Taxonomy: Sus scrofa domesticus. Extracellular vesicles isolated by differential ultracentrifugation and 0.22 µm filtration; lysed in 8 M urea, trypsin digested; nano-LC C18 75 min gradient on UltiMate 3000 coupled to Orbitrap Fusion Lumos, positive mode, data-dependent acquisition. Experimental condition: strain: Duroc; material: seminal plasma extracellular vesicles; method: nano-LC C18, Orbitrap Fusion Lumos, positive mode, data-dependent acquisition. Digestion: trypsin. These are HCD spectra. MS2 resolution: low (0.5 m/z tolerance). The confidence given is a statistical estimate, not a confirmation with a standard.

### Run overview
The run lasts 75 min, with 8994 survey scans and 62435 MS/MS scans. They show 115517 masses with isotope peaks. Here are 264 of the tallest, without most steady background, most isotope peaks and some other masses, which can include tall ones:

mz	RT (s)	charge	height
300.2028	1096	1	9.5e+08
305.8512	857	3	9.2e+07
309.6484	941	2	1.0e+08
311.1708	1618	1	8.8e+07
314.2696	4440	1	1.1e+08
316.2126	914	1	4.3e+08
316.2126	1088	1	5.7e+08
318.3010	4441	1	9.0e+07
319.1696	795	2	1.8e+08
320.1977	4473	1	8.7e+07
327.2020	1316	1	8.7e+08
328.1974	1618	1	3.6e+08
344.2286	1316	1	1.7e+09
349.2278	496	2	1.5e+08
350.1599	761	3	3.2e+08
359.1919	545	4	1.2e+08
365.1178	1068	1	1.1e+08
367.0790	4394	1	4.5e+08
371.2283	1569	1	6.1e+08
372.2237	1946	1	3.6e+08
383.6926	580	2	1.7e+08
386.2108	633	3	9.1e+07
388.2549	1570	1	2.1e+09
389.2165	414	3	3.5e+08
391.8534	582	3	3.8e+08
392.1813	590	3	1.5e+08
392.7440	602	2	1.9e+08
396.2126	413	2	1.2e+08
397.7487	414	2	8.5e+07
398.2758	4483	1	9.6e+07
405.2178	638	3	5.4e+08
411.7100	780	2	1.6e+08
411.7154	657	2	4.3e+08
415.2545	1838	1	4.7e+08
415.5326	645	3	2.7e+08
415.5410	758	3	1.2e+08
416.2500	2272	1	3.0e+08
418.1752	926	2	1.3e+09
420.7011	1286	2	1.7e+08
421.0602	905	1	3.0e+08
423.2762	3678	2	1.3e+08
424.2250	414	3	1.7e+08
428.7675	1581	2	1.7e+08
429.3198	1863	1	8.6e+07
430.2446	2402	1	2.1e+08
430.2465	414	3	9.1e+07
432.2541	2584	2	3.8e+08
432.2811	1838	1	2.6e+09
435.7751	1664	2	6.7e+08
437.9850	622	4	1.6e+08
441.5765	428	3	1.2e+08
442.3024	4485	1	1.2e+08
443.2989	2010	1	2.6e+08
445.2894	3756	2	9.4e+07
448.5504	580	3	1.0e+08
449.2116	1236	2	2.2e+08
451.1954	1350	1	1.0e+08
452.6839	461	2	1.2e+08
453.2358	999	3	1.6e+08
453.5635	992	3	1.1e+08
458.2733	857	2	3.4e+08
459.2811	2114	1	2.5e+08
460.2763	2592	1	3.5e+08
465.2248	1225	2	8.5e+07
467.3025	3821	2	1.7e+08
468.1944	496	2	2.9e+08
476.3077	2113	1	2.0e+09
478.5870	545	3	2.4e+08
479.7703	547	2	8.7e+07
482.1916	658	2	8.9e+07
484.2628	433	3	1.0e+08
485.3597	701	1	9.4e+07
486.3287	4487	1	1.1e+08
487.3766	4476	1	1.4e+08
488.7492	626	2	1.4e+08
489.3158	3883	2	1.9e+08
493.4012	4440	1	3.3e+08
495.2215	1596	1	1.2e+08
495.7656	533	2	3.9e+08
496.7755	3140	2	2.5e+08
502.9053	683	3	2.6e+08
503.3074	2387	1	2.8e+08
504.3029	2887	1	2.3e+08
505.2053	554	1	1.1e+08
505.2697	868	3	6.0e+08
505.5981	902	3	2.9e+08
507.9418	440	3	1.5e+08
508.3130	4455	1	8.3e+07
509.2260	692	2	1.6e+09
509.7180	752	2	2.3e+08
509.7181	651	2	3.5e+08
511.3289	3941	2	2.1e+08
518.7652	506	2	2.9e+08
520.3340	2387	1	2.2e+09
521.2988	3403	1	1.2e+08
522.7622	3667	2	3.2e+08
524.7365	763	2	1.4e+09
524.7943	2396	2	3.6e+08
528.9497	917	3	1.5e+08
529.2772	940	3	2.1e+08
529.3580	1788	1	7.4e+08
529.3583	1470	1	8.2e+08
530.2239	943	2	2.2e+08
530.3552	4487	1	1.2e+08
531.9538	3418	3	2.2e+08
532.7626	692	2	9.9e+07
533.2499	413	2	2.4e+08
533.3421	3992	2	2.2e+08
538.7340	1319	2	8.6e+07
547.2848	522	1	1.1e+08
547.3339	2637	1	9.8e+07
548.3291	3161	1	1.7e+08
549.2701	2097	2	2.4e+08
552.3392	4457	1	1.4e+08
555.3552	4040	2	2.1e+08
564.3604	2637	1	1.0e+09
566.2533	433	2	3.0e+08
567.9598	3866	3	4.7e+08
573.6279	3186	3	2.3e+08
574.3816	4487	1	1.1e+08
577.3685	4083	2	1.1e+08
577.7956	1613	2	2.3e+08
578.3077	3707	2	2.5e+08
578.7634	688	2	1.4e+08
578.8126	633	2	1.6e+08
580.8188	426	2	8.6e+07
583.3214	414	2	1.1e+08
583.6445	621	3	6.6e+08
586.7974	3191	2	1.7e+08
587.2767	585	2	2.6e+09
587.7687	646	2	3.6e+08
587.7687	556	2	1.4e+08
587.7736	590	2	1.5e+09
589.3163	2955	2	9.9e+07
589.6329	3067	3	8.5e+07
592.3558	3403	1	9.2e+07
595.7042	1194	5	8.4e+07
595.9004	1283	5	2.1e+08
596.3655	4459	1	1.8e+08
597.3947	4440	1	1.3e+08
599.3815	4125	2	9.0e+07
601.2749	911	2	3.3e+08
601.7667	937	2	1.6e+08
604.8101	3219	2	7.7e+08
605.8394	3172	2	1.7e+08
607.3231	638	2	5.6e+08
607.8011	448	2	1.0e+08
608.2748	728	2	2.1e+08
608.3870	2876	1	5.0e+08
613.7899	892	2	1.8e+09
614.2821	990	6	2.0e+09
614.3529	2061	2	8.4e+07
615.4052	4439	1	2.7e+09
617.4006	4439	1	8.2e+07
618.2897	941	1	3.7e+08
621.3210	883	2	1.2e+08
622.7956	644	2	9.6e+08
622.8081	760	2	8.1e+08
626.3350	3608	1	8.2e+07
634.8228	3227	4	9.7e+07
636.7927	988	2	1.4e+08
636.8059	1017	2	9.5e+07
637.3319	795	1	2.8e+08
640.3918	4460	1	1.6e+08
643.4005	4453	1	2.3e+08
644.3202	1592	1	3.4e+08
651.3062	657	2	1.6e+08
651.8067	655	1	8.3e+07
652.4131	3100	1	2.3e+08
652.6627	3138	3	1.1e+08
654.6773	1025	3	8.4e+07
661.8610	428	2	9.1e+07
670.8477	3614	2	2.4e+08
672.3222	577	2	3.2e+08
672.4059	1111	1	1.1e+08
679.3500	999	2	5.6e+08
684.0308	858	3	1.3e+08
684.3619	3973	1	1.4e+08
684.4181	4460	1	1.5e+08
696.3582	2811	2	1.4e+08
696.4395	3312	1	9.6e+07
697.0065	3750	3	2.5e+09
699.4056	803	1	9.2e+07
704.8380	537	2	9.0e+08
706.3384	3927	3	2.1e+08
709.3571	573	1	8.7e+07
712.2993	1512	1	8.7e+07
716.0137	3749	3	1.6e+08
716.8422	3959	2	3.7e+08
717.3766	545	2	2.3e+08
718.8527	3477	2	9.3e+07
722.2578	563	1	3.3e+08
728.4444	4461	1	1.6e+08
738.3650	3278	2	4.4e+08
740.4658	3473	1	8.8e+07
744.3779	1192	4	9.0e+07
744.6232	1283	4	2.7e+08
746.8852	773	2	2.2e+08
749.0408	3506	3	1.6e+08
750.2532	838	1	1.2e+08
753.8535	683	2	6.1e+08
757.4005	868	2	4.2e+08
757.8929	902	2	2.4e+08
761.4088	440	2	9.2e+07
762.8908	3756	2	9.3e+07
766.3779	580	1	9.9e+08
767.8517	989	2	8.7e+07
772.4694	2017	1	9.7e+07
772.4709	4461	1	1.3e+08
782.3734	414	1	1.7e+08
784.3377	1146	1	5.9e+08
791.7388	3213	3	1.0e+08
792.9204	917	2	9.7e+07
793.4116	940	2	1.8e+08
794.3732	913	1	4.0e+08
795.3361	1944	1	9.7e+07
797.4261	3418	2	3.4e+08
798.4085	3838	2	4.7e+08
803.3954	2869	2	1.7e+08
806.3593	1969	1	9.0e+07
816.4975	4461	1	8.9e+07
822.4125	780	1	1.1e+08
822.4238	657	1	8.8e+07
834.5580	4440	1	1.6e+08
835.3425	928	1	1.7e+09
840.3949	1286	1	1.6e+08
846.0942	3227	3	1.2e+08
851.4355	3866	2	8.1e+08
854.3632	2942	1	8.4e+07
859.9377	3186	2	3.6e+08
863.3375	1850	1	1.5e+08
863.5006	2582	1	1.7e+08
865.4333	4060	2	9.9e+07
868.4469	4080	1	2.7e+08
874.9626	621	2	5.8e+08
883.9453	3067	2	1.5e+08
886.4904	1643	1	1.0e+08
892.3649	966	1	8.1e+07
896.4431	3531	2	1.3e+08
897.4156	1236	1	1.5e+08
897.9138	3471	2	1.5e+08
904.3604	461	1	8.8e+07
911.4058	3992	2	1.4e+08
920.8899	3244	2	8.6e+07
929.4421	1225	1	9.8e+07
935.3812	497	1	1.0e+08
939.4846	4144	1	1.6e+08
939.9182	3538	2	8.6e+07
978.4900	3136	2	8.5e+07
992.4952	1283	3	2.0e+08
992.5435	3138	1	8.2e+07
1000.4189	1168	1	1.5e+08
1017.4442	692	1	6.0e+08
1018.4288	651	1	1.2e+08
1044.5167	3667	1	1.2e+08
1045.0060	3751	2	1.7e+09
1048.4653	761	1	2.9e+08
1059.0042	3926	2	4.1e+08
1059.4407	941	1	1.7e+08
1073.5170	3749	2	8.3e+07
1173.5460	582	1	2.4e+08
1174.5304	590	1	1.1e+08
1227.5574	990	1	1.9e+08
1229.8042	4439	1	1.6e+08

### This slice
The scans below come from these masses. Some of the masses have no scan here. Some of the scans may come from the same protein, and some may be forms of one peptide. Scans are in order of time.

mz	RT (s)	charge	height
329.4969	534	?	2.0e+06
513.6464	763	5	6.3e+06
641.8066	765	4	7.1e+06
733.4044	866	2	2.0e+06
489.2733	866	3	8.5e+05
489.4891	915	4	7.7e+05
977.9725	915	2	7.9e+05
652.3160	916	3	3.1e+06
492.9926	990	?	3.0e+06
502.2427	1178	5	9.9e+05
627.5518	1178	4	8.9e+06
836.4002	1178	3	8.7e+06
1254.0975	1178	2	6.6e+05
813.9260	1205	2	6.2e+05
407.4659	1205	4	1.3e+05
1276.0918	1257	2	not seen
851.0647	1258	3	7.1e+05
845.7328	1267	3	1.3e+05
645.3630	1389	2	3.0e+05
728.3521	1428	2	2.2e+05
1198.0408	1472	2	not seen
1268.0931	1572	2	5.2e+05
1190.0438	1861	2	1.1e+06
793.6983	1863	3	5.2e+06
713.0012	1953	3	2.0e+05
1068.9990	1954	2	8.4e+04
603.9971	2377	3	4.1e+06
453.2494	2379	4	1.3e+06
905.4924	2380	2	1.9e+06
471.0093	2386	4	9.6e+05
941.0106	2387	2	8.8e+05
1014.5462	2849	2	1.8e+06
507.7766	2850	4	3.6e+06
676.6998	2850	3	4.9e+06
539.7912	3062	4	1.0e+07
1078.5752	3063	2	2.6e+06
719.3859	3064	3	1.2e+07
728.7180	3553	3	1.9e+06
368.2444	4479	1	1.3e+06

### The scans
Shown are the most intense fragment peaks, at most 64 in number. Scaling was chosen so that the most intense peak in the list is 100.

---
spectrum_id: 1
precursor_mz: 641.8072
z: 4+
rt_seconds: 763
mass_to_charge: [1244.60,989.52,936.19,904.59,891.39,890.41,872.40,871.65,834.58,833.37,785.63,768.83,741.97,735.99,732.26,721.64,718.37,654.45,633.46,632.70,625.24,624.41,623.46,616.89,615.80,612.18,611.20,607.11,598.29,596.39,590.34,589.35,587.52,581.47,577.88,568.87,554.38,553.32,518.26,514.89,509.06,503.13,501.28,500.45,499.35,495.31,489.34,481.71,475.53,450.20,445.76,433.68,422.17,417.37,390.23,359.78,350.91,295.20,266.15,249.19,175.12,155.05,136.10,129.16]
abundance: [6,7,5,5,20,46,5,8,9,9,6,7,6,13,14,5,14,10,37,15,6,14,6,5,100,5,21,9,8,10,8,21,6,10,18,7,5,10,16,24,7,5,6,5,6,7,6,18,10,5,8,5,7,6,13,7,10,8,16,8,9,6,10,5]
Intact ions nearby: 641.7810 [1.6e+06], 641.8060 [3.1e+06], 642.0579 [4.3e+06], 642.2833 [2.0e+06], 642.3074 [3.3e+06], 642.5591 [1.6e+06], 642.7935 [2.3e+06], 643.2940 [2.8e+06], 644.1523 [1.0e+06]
Top candidate: HPGIM[Oxidation]VGM[Oxidation]DQKDAYVGDEAQSKR
Estimated confidence: likely
Close rivals: HP[Oxidation]GIMVGM[Oxidation]DQKDAYVGDEAQSKR, long shot; HP[Oxidation]GIM[Oxidation]VGMDQKDAYVGDEAQSKR, long shot
The site of the modification is ambiguous.
Assigned peaks for the first candidate: [(136.10, "imm(Y)"), (175.12, "y1"), (295.20, "y5^2"), (359.78, "y6^2"), (390.23, "y3"), (417.37, "y7^2"), (445.76, "y8^2"), (495.31, "y9^2"), (501.28, "y4-NH3"), (518.26, "y4"), (577.88, "b16^3"), (589.35, "y5"), (590.34, "y5 iso1"), (718.37, "y6"), (833.37, "y7"), (890.41, "y8"), (891.39, "y8 iso1"), (989.52, "y9")]

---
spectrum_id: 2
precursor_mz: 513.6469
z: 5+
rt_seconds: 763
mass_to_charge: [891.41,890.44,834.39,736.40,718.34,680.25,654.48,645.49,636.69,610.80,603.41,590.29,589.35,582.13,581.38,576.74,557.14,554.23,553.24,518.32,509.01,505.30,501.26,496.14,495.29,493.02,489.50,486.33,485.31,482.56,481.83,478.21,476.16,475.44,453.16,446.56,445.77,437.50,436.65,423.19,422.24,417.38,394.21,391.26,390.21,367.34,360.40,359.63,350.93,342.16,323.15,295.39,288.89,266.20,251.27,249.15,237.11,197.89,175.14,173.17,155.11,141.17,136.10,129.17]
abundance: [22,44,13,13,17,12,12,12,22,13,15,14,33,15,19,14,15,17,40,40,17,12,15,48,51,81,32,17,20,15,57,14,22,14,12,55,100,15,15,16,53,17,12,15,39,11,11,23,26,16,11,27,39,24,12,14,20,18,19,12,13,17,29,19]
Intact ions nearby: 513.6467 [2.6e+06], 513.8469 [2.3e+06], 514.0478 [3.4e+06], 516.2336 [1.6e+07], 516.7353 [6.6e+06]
Top candidate: HPGIM[Oxidation]VGM[Oxidation]DQKDAYVGDEAQSKR
Estimated confidence: toss-up
Close rivals: HP[Oxidation]GIM[Oxidation]VGMDQKDAYVGDEAQSKR, long shot; HP[Oxidation]GIMVGM[Oxidation]DQKDAYVGDEAQSKR, long shot
The site of the modification is ambiguous.
Assigned peaks for the first candidate: [(136.10, "imm(Y)"), (175.14, "y1"), (295.39, "y5^2"), (390.21, "y3"), (417.38, "y7^2"), (445.77, "y8^2"), (495.29, "y9^2"), (501.26, "y4-NH3"), (518.32, "y4"), (589.35, "y5"), (590.29, "y5 iso1"), (718.34, "y6"), (890.44, "y8"), (891.41, "y8 iso1")]

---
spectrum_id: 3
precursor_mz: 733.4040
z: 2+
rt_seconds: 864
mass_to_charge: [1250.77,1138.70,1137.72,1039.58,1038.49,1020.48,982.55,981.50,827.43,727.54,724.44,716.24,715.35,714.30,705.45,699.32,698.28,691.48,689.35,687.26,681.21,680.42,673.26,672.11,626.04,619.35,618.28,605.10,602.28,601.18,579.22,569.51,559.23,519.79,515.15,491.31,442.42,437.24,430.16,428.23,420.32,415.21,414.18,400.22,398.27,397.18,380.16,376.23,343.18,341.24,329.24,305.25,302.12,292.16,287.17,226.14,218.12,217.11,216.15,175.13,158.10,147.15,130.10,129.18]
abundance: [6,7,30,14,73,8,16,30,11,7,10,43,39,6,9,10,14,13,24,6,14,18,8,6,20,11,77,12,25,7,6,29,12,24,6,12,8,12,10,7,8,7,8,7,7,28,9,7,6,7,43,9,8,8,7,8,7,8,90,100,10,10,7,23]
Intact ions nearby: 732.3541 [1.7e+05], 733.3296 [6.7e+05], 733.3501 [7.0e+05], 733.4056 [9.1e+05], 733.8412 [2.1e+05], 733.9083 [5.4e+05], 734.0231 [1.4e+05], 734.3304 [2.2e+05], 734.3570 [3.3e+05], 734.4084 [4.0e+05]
Top candidate: SQIVGPGPKPEASAK
Estimated confidence: near certain
Assigned peaks: [(129.18, "y1-H2O"), (147.15, "y1"), (216.15, "b2"), (218.12, "y2"), (287.17, "y3-H2O"), (305.25, "y3"), (329.24, "b3"), (376.23, "y4"), (400.22, "a4"), (414.18, "y8^2"), (428.23, "b4"), (491.31, "y10^2"), (519.79, "y11^2"), (569.51, "y12^2"), (602.28, "y6"), (626.04, "y13^2"), (724.44, "parent-H2O^2"), (827.43, "y8"), (981.50, "y10"), (982.55, "y10 iso1"), (1020.48, "y11-H2O"), (1038.49, "y11"), (1039.58, "y11 iso1"), (1137.72, "y12"), (1138.70, "y12 iso1"), (1250.77, "y13")]

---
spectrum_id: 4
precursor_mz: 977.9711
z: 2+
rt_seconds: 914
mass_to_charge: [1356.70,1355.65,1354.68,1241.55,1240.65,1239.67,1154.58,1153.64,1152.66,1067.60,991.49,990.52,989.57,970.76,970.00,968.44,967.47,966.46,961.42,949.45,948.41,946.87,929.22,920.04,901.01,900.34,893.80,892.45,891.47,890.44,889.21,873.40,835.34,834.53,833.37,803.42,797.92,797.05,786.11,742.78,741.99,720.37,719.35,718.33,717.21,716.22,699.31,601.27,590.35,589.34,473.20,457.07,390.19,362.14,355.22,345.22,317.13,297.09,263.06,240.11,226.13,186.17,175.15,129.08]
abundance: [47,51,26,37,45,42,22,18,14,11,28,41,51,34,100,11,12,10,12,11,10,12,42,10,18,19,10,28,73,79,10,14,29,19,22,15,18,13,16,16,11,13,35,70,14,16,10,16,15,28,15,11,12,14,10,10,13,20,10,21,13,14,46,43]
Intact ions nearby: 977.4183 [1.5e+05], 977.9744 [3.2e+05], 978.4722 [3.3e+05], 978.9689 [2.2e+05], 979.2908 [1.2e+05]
Top candidate: VGMGQKDSYVGDEAQSKR
Estimated confidence: near certain
Assigned peaks: [(129.08, "a2"), (175.15, "y1"), (317.13, "a4"), (345.22, "b4"), (390.19, "y3"), (473.20, "b5"), (589.34, "y5"), (590.35, "y5 iso1"), (601.27, "b6"), (699.31, "b7-NH3"), (716.22, "b7"), (718.33, "y6"), (719.35, "y6 iso1"), (741.99, "y13^2"), (803.42, "b8"), (833.37, "y7"), (873.40, "y8-NH3"), (890.44, "y8"), (948.41, "b9-H2O"), (949.45, "b9-NH3"), (966.46, "b9"), (989.57, "y9"), (990.52, "y9 iso1"), (1152.66, "y10"), (1239.67, "y11"), (1354.68, "y12")]

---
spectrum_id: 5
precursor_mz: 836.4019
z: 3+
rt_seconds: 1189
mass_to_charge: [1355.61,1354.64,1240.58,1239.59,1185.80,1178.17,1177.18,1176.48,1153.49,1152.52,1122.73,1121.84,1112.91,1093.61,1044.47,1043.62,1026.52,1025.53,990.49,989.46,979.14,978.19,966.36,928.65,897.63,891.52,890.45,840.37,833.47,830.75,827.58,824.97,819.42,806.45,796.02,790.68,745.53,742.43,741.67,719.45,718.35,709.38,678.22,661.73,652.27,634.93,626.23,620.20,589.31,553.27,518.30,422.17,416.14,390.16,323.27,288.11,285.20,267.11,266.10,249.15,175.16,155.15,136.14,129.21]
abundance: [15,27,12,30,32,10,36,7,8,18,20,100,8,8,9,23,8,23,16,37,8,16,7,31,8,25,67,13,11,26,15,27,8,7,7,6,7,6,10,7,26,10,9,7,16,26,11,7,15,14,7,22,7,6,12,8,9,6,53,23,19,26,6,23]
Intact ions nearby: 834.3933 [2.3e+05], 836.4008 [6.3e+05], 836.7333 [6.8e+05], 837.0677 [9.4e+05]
Relative to scan 4, the neutral mass is about 552.26 Da heavier. The peaks in common include that scan's y5, y6, y7, y8, y9, y10, y11 and y12. Moved by the same mass: that scan's b5 to 1025.53 (b10 here).
Top candidate: HQGVMVGMGQKDSYVGDEAQSKR
Estimated confidence: near certain
Assigned peaks: [(136.14, "imm(Y)"), (175.16, "y1"), (249.15, "b2-NH3"), (266.10, "b2"), (285.20, "y2-H2O"), (323.27, "b3"), (390.16, "y3"), (422.17, "b4"), (518.30, "y4"), (553.27, "b5"), (589.31, "y5"), (620.20, "y11^2"), (626.23, "b12-NH3^2 or b12-H2O^2"), (634.93, "b12^2"), (652.27, "b6"), (678.22, "b13^2 or y12^2"), (709.38, "b7"), (718.35, "y6"), (719.45, "y6 iso1"), (790.68, "y22^3"), (830.75, "parent-H2O^3"), (833.47, "y7"), (840.37, "b8"), (890.45, "y8"), (891.52, "y8 iso1"), (928.65, "y17^2"), (978.19, "y18^2"), (989.46, "y9"), (990.49, "y9 iso1"), (1025.53, "b10"), (1026.52, "b10 iso1"), (1043.62, "y19^2"), (1121.84, "y21^2"), (1152.52, "y10"), (1176.48, "y22-H2O^2"), (1185.80, "y22^2"), (1239.59, "y11"), (1240.58, "y11 iso1"), (1354.64, "y12")]

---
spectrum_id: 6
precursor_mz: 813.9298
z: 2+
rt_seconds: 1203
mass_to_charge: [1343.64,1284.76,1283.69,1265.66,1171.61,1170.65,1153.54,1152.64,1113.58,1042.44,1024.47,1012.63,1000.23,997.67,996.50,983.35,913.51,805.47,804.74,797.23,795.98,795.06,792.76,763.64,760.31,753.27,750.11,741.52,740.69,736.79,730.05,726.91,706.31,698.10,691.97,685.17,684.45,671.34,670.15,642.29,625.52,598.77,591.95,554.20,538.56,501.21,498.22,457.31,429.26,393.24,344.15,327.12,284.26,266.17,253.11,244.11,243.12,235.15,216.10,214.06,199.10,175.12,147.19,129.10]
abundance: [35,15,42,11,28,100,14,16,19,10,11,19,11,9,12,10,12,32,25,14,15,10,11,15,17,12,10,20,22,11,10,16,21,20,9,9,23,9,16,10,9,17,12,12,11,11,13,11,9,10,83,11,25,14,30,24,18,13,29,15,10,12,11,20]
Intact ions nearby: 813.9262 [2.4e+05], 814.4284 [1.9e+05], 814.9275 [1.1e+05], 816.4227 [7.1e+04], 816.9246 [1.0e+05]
Top candidate: TNQIGTVNDRLMHK
Estimated confidence: near certain
Assigned peaks: [(129.10, "y1-H2O"), (147.19, "y1"), (199.10, "b2-NH3"), (216.10, "b2"), (266.17, "y2-H2O"), (284.26, "y2"), (327.12, "b3-NH3"), (344.15, "b3"), (429.26, "a4"), (457.31, "b4 or y7^2"), (684.45, "y5"), (763.64, "y13^2"), (913.51, "y7"), (1012.63, "y8"), (1113.58, "y9"), (1152.64, "y10-H2O"), (1170.65, "y10"), (1171.61, "y10 iso1"), (1265.66, "y11-H2O"), (1283.69, "y11"), (1284.76, "y11 iso1"), (1343.64, "b12")]

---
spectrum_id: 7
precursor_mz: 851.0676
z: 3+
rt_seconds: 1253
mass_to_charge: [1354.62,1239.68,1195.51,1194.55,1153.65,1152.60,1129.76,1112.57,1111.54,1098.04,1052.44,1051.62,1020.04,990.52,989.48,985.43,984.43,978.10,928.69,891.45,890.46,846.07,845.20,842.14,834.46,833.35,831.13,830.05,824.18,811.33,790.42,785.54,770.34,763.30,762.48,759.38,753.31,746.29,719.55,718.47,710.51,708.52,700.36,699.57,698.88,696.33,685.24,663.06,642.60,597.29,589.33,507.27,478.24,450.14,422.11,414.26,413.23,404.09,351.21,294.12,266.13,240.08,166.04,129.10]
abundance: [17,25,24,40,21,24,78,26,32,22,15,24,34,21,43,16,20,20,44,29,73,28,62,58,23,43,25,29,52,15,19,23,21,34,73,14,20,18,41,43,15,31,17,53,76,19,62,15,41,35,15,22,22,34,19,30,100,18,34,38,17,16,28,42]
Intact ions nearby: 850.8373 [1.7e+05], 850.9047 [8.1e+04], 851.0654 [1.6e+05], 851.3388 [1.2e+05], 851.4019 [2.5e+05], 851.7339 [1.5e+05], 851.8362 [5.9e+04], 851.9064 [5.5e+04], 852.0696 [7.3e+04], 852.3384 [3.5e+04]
Compared with scan 5, this peptide measures about 44.00 Da heavier. Recurring here: that scan's y7, y8, y9, y10, y11, y12, y17^2 and y18^2. Shifted by that mass: scan 5's b5 to 597.29, b6 to 696.33, b7 to 753.31.
Top candidate: [Formyl]-HQGVM[Oxidation]VGMGQKDSYVGDEAQSKR
Estimated confidence: toss-up
Assigned peaks: [(166.04, "b1"), (266.13, "a2"), (294.12, "b2"), (351.21, "b3"), (450.14, "b4"), (589.33, "y5"), (597.29, "b5"), (696.33, "b6"), (718.47, "y6"), (753.31, "b7"), (833.35, "y7"), (845.20, "parent-H2O^3"), (890.46, "y8"), (891.45, "y8 iso1"), (928.69, "y17^2"), (978.10, "y18^2"), (989.48, "y9"), (990.52, "y9 iso1"), (1051.62, "y19^2"), (1129.76, "y21^2"), (1152.60, "y10"), (1153.65, "y10 iso1"), (1239.68, "y11"), (1354.62, "y12")]

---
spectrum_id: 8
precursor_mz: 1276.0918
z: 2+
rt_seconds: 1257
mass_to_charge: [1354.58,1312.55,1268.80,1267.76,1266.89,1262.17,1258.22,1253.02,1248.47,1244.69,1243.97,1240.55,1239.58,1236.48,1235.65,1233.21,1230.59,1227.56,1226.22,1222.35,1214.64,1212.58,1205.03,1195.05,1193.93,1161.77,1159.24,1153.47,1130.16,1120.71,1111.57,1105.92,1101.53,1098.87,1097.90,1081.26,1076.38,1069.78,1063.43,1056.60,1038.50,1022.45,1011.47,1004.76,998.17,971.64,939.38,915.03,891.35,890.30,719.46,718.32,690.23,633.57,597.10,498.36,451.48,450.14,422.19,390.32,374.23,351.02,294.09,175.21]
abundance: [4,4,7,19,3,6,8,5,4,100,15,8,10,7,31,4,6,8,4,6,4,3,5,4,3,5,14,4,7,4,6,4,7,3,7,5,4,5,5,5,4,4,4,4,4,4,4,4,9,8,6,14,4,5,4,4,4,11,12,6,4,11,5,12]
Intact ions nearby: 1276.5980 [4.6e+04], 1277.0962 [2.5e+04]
Compared with scan 5, the neutral mass is about 43.99 Da heavier. Recurring here: scan 5's y1, y3, y6, y8, y11 and y12. Shifted by that mass: scan 5's b5 to 597.10.
Top candidate: [Formyl]-HQGVM[Oxidation]VGMGQKDSYVGDEAQSKR
Estimated confidence: likely
Close rivals: [Formyl]-HQGVMVGM[Oxidation]GQKDSYVGDEAQSKR, long shot
The site of the modification is ambiguous.
Assigned peaks for the first candidate: [(175.21, "y1"), (294.09, "b2"), (351.02, "b3"), (390.32, "y3"), (422.19, "a4"), (450.14, "b4"), (597.10, "b5"), (718.32, "y6"), (719.46, "y6 iso1"), (890.30, "y8"), (891.35, "y16-H2O^2 or y16-NH3^2"), (1239.58, "y11"), (1240.55, "y11 iso1"), (1312.55, "b12"), (1354.58, "y12")]

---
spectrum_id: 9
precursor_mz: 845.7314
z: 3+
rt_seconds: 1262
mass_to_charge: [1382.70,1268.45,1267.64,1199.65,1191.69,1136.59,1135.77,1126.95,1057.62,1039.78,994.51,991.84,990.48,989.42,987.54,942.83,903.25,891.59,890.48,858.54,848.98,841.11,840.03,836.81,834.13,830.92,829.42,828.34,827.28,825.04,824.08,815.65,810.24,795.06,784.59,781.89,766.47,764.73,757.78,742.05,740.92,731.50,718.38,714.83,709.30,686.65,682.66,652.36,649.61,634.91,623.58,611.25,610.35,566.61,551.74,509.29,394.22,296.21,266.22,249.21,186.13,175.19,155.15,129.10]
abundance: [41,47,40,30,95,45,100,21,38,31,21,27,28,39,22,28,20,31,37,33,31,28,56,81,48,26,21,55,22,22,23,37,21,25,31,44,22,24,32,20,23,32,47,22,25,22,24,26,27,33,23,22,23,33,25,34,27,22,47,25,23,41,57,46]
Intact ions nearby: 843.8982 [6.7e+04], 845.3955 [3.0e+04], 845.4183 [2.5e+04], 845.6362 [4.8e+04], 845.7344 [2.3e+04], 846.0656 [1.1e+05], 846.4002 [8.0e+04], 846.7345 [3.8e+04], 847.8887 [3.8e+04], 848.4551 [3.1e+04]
Against scan 5, this peptide measures about 27.99 Da heavier. Shared peaks include scan 5's b2, b6, b7, y1, y6, y8 and y9. Moved by the same mass, divided by the ion's charge: that scan's y11 to 1267.64, y12 to 1382.70, y17^2 to 942.83, y18^2 to 991.84, y19^2 to 1057.62.
Top candidate: HQGVMVGMGQKDS[Formyl]YVGDEAQSKR
Estimated confidence: very likely
Assigned peaks: [(175.19, "y1"), (249.21, "b2-NH3"), (266.22, "b2"), (394.22, "a4"), (652.36, "b6"), (709.30, "b7"), (718.38, "y6"), (757.78, "y21^3"), (840.03, "parent-H2O^3"), (890.48, "y8"), (942.83, "y17^2"), (989.42, "y9"), (990.48, "y9 iso1"), (991.84, "y18^2"), (1057.62, "y19^2"), (1135.77, "y21^2"), (1199.65, "y22^2"), (1267.64, "y11"), (1268.45, "b12"), (1382.70, "y12")]

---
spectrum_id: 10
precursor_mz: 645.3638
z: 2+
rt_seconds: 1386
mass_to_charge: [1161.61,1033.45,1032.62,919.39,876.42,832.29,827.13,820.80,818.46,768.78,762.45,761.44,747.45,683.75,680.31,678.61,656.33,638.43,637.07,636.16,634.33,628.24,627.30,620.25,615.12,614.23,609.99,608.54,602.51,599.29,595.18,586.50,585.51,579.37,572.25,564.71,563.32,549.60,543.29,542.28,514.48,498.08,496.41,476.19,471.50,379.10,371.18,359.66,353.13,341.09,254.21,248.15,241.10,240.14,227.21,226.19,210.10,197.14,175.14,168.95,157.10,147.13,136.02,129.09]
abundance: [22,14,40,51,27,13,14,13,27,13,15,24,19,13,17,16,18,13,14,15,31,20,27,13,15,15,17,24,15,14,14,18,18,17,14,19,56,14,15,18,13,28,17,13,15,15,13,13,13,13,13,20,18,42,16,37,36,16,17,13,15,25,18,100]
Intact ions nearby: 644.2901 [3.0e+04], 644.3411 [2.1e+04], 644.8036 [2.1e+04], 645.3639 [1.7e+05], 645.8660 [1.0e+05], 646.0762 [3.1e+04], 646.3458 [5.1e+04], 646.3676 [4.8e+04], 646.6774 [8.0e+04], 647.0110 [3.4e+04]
Top candidate: KELTALAPSTMK
Estimated confidence: toss-up
Close rivals: KEITALAPSTMK, toss-up
The sequence fits with Ile and with Leu.
Assigned peaks for the first candidate: [(129.09, "y1-H2O"), (147.13, "y1"), (240.14, "b2-H2O"), (371.18, "b3"), (379.10, "y3"), (543.29, "b5"), (563.32, "y5"), (634.33, "y6"), (638.43, "b6-H2O"), (656.33, "b6"), (747.45, "y7"), (818.46, "y8"), (919.39, "y9"), (1032.62, "y10"), (1033.45, "y10 iso1"), (1161.61, "y11")]

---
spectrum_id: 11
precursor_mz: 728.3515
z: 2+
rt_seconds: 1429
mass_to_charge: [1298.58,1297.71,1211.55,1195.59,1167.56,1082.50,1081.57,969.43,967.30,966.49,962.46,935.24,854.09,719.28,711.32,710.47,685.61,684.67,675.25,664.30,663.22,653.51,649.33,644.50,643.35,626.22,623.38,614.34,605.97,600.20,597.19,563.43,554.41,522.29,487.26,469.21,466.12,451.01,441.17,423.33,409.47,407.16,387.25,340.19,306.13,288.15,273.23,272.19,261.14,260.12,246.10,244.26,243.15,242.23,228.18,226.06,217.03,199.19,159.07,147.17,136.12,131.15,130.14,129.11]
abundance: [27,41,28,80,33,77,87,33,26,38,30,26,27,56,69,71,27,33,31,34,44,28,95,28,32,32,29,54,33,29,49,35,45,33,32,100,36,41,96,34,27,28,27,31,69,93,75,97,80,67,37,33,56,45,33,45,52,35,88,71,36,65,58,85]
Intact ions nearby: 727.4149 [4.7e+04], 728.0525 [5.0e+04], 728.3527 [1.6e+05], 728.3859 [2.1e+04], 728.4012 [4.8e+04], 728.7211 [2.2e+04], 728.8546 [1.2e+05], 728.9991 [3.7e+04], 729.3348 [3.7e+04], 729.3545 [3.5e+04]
Top candidate: SASEDC[Carbamidomethyl]YRLLNK
Estimated confidence: near certain
Assigned peaks: [(129.11, "y1-H2O"), (131.15, "a2"), (136.12, "imm(Y)"), (147.17, "y1"), (159.07, "b2"), (228.18, "b3-H2O"), (243.15, "y2-H2O"), (246.10, "b3"), (261.14, "y2"), (487.26, "y4"), (605.97, "y9^2"), (643.35, "y5"), (649.33, "y10^2"), (719.28, "parent-H2O^2"), (966.49, "y7"), (967.30, "y7 iso1"), (969.43, "b8"), (1081.57, "y8"), (1195.59, "b10"), (1297.71, "y10"), (1298.58, "y10 iso1")]

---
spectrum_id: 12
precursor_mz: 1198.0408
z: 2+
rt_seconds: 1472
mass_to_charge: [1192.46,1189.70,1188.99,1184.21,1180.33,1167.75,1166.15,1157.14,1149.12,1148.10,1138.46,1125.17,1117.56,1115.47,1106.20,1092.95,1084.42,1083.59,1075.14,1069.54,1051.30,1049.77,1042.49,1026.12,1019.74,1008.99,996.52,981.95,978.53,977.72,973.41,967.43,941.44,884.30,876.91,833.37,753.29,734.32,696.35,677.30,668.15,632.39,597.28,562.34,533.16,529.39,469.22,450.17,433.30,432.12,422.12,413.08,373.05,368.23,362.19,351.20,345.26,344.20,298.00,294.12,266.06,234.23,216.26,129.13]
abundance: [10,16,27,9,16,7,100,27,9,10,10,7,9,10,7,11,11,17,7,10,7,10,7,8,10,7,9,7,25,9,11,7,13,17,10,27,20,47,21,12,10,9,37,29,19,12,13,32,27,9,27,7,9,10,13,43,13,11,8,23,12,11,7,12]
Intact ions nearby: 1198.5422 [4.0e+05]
Top candidate: [Formyl]-HQGVM[Oxidation]VGMGQKDSYVGDEAQSK
Estimated confidence: very likely
Assigned peaks: [(129.13, "y1-H2O"), (216.26, "y2-H2O"), (234.23, "y2"), (266.06, "a2"), (294.12, "b2"), (344.20, "y3-H2O"), (351.20, "b3"), (362.19, "y3"), (432.12, "b4-H2O"), (433.30, "y4"), (450.17, "b4"), (562.34, "y5"), (597.28, "b5"), (677.30, "y6"), (696.35, "b6"), (734.32, "y7"), (753.29, "b7"), (833.37, "y8"), (884.30, "b8"), (941.44, "b9"), (981.95, "b18^2"), (996.52, "y9"), (1042.49, "y20-H2O^2"), (1069.54, "b10"), (1083.59, "y10"), (1084.42, "y10 iso1"), (1125.17, "b21^2"), (1188.99, "parent-H2O^2")]

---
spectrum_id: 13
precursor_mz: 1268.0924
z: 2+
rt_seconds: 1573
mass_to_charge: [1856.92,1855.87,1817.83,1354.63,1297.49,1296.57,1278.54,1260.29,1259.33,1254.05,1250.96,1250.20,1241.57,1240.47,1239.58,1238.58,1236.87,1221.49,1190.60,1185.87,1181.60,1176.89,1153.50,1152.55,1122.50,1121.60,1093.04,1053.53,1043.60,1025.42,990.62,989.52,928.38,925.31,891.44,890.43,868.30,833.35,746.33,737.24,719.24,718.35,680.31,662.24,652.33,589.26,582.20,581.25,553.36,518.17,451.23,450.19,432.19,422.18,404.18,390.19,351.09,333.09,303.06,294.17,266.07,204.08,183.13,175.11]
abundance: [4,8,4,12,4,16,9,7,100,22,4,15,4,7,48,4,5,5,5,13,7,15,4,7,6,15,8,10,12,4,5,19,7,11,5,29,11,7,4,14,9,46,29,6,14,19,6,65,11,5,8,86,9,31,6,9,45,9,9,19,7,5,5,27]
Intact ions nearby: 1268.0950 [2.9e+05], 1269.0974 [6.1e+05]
The same neutral mass as scan 9, at another charge, but 5 min later. A modification may sit on another residue here, which would move the fragments between the two sites. Shared peaks include that scan's y1, y6, y8 and y9.
Top candidate: [Formyl]-HQGVMVGMGQKDSYVGDEAQSKR
Estimated confidence: very likely
Assigned peaks: [(175.11, "y1"), (266.07, "a2"), (294.17, "b2"), (303.06, "y2"), (333.09, "b3-H2O"), (351.09, "b3"), (390.19, "y3"), (422.18, "a4"), (432.19, "b4-H2O"), (450.19, "b4"), (451.23, "b4 iso1"), (518.17, "y4"), (553.36, "a5"), (581.25, "b5"), (582.20, "b5 iso1"), (589.26, "y5"), (652.33, "a6"), (662.24, "b6-H2O"), (680.31, "b6"), (718.35, "y6"), (737.24, "b7"), (833.35, "y7"), (868.30, "b8"), (890.43, "y8"), (891.44, "y8 iso1"), (925.31, "b9"), (928.38, "y17^2"), (989.52, "y9"), (990.62, "y9 iso1"), (1025.42, "a10"), (1043.60, "y19^2"), (1053.53, "b10"), (1093.04, "y20^2"), (1121.60, "y21^2"), (1152.55, "y10"), (1153.50, "y10 iso1"), (1181.60, "b11"), (1185.87, "y22^2"), (1221.49, "y11-H2O"), (1239.58, "y11"), (1240.47, "y11 iso1"), (1259.33, "parent-H2O^2"), (1278.54, "b12-H2O"), (1296.57, "b12"), (1297.49, "b12 iso1"), (1354.63, "y12"), (1817.83, "b17"), (1855.87, "y17"), (1856.92, "y17 iso1")]

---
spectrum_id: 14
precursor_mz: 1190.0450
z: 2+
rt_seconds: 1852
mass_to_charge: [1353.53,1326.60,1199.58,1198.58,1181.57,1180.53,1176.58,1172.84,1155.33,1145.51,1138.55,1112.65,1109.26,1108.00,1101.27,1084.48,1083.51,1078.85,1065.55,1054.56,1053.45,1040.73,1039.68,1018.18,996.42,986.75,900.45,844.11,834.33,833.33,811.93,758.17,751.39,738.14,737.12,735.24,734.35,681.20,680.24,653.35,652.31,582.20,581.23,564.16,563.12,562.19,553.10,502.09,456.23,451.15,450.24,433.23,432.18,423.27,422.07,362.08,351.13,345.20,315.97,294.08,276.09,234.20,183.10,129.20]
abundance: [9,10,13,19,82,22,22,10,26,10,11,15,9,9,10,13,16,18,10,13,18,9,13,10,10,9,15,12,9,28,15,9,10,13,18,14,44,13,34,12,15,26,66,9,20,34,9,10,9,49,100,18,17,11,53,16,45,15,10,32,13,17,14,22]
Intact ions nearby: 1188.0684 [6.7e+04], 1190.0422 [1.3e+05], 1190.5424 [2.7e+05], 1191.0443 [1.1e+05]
Compared with scan 12, the neutral mass is about 15.99 Da lighter. The peaks in common include scan 12's y2, y3, y4, y5, y7, y8, y9 and y10. Shifted by that mass: that scan's b5 to 581.23, b6 to 680.24, b10 to 1053.45.
Top candidate: [Formyl]-HQGVMVGMGQKDSYVGDEAQSK
Estimated confidence: very likely
Assigned peaks: [(234.20, "y2"), (276.09, "b2-H2O"), (294.08, "b2"), (345.20, "y3-NH3"), (351.13, "b3"), (362.08, "y3"), (432.18, "b4-H2O"), (433.23, "y4"), (450.24, "b4"), (562.19, "y5"), (581.23, "b5"), (582.20, "b5 iso1"), (652.31, "a6"), (680.24, "b6"), (681.20, "b6 iso1"), (734.35, "y7"), (735.24, "y7 iso1"), (833.33, "y8"), (834.33, "y8 iso1"), (996.42, "y9"), (1053.45, "b10"), (1054.56, "b10 iso1"), (1083.51, "y10"), (1084.48, "y10 iso1"), (1180.53, "y11-H2O"), (1198.58, "y11"), (1199.58, "y11 iso1"), (1326.60, "y12")]

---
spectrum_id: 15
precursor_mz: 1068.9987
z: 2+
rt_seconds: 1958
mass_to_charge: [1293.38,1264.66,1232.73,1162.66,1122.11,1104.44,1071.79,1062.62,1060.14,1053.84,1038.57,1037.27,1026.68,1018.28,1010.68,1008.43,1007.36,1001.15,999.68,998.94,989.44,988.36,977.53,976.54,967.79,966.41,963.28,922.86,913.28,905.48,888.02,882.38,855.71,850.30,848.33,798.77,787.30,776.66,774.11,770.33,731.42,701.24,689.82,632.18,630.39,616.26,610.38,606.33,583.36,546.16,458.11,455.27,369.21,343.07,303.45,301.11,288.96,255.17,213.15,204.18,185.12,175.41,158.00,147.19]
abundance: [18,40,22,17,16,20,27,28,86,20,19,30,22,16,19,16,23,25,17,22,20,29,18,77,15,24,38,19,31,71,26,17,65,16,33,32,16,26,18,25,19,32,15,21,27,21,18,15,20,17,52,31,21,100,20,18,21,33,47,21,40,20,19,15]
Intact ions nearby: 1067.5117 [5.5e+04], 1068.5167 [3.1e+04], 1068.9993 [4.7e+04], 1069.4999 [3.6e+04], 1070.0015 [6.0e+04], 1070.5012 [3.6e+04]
Top candidate: LVVDNGSGMC[Carbamidomethyl]KAGFAGDDAPR
Estimated confidence: near certain
Assigned peaks: [(158.00, "y1-NH3"), (185.12, "a2"), (213.15, "b2"), (343.07, "y3"), (458.11, "y4"), (630.39, "y6"), (701.24, "y7"), (770.33, "y15^2"), (798.77, "y16^2"), (848.33, "y8"), (855.71, "y17^2"), (905.48, "y9"), (913.28, "y18^2"), (963.28, "y19^2"), (976.54, "y10"), (977.53, "y10 iso1"), (1060.14, "parent-H2O^2"), (1104.44, "y11"), (1232.73, "b12"), (1264.66, "y12")]

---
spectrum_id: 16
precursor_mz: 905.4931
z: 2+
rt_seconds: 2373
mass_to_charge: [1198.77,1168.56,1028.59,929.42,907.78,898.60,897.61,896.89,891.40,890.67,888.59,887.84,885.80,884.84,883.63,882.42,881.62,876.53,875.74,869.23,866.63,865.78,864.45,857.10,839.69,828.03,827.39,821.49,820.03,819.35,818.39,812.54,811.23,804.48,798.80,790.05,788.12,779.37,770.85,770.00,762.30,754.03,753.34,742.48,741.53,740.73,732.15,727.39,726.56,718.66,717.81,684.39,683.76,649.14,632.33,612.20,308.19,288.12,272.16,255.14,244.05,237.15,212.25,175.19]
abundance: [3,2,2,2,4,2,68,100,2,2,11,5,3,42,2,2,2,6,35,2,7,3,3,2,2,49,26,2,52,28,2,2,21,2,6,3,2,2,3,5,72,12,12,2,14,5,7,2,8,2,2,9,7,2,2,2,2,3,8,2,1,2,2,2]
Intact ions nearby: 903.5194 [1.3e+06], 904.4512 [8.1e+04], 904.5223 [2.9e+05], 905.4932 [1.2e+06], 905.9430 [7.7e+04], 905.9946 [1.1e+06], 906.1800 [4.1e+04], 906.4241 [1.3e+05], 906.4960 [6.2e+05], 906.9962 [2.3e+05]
Top candidate: GDDAPRAVFPSIVGRPR
Estimated confidence: near certain
Assigned peaks: [(175.19, "y1"), (255.14, "y2-NH3"), (272.16, "y2"), (288.12, "b3"), (612.20, "b6"), (726.56, "y13^2"), (762.30, "y14^2"), (819.35, "y15^2"), (864.45, "y8-NH3"), (881.62, "y8"), (896.89, "parent-H2O^2"), (929.42, "b9"), (1198.77, "y11")]

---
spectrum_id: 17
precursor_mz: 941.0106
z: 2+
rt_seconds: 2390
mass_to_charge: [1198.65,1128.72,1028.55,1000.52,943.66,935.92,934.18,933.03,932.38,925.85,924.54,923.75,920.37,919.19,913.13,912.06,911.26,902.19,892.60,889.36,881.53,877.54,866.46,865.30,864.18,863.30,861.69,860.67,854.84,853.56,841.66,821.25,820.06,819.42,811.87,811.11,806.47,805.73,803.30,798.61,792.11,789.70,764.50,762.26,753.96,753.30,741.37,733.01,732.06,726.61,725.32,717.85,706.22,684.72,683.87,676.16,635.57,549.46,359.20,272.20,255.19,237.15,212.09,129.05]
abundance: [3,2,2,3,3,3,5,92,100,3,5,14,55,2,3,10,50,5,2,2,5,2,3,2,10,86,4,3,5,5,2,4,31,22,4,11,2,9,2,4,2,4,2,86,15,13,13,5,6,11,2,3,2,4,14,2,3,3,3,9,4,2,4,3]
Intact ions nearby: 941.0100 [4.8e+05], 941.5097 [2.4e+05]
Relative to scan 16, the neutral mass is about 71.03 Da heavier. Recurring here: scan 16's y2, y8, y11, y13^2, y14^2 and y15^2. Shifted by that mass: scan 16's b3 to 359.20 (b4 here), b9 to 1000.52 (b10 here).
Top candidate: AGDDAPRAVFPSIVGRPR
Estimated confidence: near certain
Assigned peaks: [(129.05, "b2"), (255.19, "y2-NH3"), (272.20, "y2"), (359.20, "b4"), (726.61, "y13^2"), (753.30, "y14-H2O^2"), (762.26, "y14^2"), (805.73, "b16^2"), (819.42, "y15^2"), (853.56, "b9"), (881.53, "y8"), (932.38, "parent-H2O^2"), (1000.52, "b10"), (1028.55, "y9"), (1198.65, "y11")]

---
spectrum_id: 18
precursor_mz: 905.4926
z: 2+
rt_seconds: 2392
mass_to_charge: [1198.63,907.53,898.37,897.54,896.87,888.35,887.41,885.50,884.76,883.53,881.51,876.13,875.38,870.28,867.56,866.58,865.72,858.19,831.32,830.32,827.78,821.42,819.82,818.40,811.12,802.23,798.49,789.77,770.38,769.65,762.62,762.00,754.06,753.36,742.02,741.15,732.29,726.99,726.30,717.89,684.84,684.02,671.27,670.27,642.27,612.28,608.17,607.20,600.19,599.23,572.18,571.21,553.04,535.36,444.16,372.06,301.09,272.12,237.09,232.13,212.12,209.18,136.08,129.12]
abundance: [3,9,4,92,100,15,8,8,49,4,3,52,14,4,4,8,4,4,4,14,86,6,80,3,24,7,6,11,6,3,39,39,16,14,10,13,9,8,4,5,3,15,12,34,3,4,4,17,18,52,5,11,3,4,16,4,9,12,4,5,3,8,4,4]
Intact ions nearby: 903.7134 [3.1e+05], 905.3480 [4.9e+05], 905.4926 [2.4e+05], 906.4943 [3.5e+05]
The same precursor as scan 16 and at about the same time. Recurring here: scan 16's b6, y2, y8, y14^2 and y15^2.
Top candidate: GDDAPRAVFPSIVGRPR
Estimated confidence: toss-up
Assigned peaks: [(272.12, "y2"), (612.28, "b6"), (762.00, "y14^2"), (819.82, "y15^2"), (881.51, "y8"), (896.87, "parent-H2O^2")]

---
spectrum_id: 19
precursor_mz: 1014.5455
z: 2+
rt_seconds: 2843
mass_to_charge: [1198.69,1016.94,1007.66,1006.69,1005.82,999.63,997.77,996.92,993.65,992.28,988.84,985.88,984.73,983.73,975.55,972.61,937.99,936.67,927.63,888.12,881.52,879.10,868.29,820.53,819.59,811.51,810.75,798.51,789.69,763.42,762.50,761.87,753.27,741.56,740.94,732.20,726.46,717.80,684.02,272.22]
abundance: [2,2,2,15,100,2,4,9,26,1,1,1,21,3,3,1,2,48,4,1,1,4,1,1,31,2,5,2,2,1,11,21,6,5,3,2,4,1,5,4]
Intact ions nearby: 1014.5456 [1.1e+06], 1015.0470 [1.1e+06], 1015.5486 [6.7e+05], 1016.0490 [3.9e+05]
Against scan 17, this peptide measures about 147.07 Da heavier. Recurring here: scan 17's y2, y8, y13^2, y14^2 and y15^2. Moved by the same mass, divided by the ion's charge: that scan's b16^2 to 879.10 (b17^2 here).
Top candidate: FAGDDAPRAVFPSIVGRPR
Estimated confidence: very likely
Assigned peaks: [(272.22, "y2"), (726.46, "y13^2"), (761.87, "y14^2"), (819.59, "y15^2"), (879.10, "b17^2"), (881.52, "y8"), (927.63, "b18^2"), (1005.82, "parent-H2O^2")]

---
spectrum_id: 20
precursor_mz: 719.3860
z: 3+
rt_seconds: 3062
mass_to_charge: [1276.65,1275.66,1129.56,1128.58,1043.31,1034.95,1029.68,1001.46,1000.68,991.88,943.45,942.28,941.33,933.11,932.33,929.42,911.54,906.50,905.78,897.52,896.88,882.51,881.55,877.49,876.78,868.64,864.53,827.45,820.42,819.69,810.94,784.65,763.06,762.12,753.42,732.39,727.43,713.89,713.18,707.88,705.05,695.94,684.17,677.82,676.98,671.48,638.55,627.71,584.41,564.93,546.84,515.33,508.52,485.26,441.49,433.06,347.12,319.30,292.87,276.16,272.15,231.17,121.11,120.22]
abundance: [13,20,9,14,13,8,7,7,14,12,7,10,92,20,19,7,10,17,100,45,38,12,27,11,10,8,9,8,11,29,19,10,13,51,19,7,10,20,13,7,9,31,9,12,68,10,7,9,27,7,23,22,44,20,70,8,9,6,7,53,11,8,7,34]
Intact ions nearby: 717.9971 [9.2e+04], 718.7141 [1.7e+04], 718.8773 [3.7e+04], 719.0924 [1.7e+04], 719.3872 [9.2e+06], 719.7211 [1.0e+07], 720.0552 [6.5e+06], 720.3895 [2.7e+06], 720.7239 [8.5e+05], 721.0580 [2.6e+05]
Compared with scan 19, this peptide measures about 128.06 Da heavier. Recurring here: scan 19's y2, y8, y14^2 and y15^2. Shifted by that mass, divided by the ion's charge: scan 19's b18^2 to 991.88 (b20^2 here).
Top candidate: AGFAGDDAPRAVFPSIVGRPR
Estimated confidence: near certain
Assigned peaks: [(120.22, "imm(F)"), (272.15, "y2"), (276.16, "b3"), (292.87, "y5^2"), (319.30, "a4"), (347.12, "b4"), (441.49, "y8^2"), (485.26, "y4"), (508.52, "y14^3"), (515.33, "b11^2"), (546.84, "y15^3"), (584.41, "y5"), (627.71, "y18^3"), (638.55, "b13^2"), (676.98, "y19^3"), (695.94, "y20^3"), (762.12, "y14^2"), (819.69, "y15^2"), (827.45, "b17-H2O^2"), (864.53, "y8-NH3"), (881.55, "y8"), (882.51, "y8 iso1"), (905.78, "y17^2"), (941.33, "y18^2"), (991.88, "b20^2"), (1029.68, "b11"), (1043.31, "y20^2"), (1128.58, "b12"), (1129.56, "b12 iso1"), (1275.66, "b13"), (1276.65, "b13 iso1")]

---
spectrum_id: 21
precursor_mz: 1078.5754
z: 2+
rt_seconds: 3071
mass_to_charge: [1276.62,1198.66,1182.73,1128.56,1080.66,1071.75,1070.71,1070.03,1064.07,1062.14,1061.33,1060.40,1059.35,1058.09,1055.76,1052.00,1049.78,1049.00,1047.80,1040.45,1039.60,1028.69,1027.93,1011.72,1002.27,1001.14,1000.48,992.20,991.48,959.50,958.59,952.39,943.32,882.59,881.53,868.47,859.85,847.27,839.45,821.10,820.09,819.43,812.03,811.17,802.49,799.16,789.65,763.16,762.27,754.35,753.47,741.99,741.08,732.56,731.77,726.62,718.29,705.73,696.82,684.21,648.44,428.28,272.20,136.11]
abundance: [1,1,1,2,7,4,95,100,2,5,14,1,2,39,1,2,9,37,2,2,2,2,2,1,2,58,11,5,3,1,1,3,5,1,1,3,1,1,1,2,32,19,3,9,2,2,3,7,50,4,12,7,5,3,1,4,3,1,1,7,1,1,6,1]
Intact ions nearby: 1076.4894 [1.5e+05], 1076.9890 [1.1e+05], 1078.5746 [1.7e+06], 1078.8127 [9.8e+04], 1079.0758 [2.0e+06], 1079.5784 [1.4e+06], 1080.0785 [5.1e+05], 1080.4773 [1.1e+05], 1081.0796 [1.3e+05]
Same neutral mass as scan 20, at another charge and at about the same time. Recurring here: that scan's b20^2, y2, y14^2 and y15^2.
Top candidate: AGFAGDDAPRAVFPSIVGRPR
Estimated confidence: near certain
Assigned peaks: [(272.20, "y2"), (726.62, "y13^2"), (762.27, "y14^2"), (819.43, "y15^2"), (991.48, "b20^2"), (1070.03, "parent-H2O^2")]

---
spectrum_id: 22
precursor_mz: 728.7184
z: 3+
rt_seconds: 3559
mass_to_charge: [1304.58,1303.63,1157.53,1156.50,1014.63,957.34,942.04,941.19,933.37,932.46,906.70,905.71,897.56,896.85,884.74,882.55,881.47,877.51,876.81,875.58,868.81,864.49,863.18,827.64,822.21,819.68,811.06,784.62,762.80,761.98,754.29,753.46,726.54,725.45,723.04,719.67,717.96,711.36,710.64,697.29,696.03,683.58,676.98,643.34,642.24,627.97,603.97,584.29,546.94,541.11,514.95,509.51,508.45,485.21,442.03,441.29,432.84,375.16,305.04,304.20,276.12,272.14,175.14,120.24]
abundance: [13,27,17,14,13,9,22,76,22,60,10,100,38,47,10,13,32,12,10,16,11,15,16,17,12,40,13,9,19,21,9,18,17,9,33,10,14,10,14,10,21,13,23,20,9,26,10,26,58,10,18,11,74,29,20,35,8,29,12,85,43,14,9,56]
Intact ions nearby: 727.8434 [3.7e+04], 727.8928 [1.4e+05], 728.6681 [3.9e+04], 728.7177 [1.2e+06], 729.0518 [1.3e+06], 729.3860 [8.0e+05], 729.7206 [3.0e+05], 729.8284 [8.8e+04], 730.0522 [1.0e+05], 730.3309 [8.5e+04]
Relative to scan 21, the neutral mass is about 28.00 Da heavier. The peaks in common include that scan's y2, y13^2, y14^2 and y15^2.
Top candidate: [Formyl]-AGFAGDDAPRAVFPSIVGRPR
Estimated confidence: likely
Assigned peaks: [(175.14, "y1"), (272.14, "y2"), (276.12, "a3"), (304.20, "b3"), (375.16, "b4"), (441.29, "y8^2"), (485.21, "y4"), (508.45, "y14^3"), (514.95, "y9^2"), (546.94, "y15^3"), (584.29, "y5"), (603.97, "y17^3"), (627.97, "y18^3"), (643.34, "b13-H2O^2"), (676.98, "y19^3"), (697.29, "y6"), (723.04, "parent-H2O^3"), (726.54, "y13^2"), (761.98, "y14^2"), (819.68, "y15^2"), (864.49, "y8-NH3"), (881.47, "y8"), (882.55, "y8 iso1"), (905.71, "y17^2"), (941.19, "y18^2"), (1014.63, "y19^2"), (1156.50, "b12"), (1303.63, "b13"), (1304.58, "b13 iso1")]

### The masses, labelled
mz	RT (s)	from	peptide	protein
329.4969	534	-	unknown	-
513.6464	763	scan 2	HPGIM[Oxidation]VGM[Oxidation]DQKDAYVGDEAQSKR (site uncertain)	a variant or close relative of ACTB
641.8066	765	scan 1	HPGIM[Oxidation]VGM[Oxidation]DQKDAYVGDEAQSKR (site uncertain)	a variant or close relative of ACTB
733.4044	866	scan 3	SQIVGPGPKPEASAK	IST1
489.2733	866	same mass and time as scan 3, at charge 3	SQIVGPGPKPEASAK	IST1
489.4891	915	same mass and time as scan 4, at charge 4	VGMGQKDSYVGDEAQSKR	ACTB (or a close relative)
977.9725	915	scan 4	VGMGQKDSYVGDEAQSKR	ACTB (or a close relative)
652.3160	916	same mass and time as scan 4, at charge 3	VGMGQKDSYVGDEAQSKR	ACTB (or a close relative)
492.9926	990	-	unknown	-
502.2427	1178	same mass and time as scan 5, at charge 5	HQGVMVGMGQKDSYVGDEAQSKR	ACTB (or a close relative)
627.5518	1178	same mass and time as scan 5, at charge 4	HQGVMVGMGQKDSYVGDEAQSKR	ACTB (or a close relative)
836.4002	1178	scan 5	HQGVMVGMGQKDSYVGDEAQSKR	ACTB (or a close relative)
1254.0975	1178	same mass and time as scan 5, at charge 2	HQGVMVGMGQKDSYVGDEAQSKR	ACTB (or a close relative)
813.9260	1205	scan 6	TNQIGTVNDRLMHK	IST1
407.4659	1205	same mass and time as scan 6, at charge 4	TNQIGTVNDRLMHK	IST1
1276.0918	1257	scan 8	[Formyl]-HQGVM[Oxidation]VGMGQKDSYVGDEAQSKR (site uncertain)	ACTB (or a close relative)
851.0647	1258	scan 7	[Formyl]-HQGVM[Oxidation]VGMGQKDSYVGDEAQSKR (uncertain)	ACTB (or a close relative), if the peptide is right
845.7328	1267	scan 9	HQGVMVGMGQKDS[Formyl]YVGDEAQSKR	ACTB (or a close relative)
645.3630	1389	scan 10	KELTALAPSTMK (I or L uncertain)	ACTB (or a close relative)
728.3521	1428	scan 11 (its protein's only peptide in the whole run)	SASEDC[Carbamidomethyl]YRLLNK	Disintegrin and metalloproteinase domain-containing protein 1a-like (A0A8D0SJK8) (rests on one peptide)
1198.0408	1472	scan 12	[Formyl]-HQGVM[Oxidation]VGMGQKDSYVGDEAQSK	ACTB (or a close relative)
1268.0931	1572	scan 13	[Formyl]-HQGVMVGMGQKDSYVGDEAQSKR	ACTB (or a close relative)
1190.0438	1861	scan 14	[Formyl]-HQGVMVGMGQKDSYVGDEAQSK	ACTB (or a close relative)
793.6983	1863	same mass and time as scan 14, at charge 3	[Formyl]-HQGVMVGMGQKDSYVGDEAQSK	ACTB (or a close relative)
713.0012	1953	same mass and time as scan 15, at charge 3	LVVDNGSGMC[Carbamidomethyl]KAGFAGDDAPR	ACTB
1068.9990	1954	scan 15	LVVDNGSGMC[Carbamidomethyl]KAGFAGDDAPR	ACTB
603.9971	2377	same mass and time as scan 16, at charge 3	GDDAPRAVFPSIVGRPR	ACTB (or a close relative)
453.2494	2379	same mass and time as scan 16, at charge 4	GDDAPRAVFPSIVGRPR	ACTB (or a close relative)
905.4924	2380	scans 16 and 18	GDDAPRAVFPSIVGRPR	ACTB (or a close relative)
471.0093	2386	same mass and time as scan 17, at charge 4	AGDDAPRAVFPSIVGRPR	ACTB (or a close relative)
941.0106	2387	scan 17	AGDDAPRAVFPSIVGRPR	ACTB (or a close relative)
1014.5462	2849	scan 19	FAGDDAPRAVFPSIVGRPR	ACTB (or a close relative)
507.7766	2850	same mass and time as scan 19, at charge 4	FAGDDAPRAVFPSIVGRPR	ACTB (or a close relative)
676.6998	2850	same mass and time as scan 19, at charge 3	FAGDDAPRAVFPSIVGRPR	ACTB (or a close relative)
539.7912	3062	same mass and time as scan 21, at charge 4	AGFAGDDAPRAVFPSIVGRPR	ACTB (or a close relative)
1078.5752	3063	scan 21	AGFAGDDAPRAVFPSIVGRPR	ACTB (or a close relative)
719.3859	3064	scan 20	AGFAGDDAPRAVFPSIVGRPR	ACTB (or a close relative)
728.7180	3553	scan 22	[Formyl]-AGFAGDDAPRAVFPSIVGRPR (uncertain)	ACTB (or a close relative), if the peptide is right
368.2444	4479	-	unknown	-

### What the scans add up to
- Scans 1, 2, 4, 5, 8, 9, 10, 12, 13, 14, 15, 16, 17, 19, 20 and 21: 10 peptides of Actin, cytoplasmic 1 (ACTB, Q6QAQ1) or of its close relatives. Scans 7, 18 and 22 may belong here too.
- Scans 3 and 6: 2 peptides of IST1 homolog (IST1, A0A4X1SM24). These scans cover residues 176-189 and 332-346 of its 401 residues.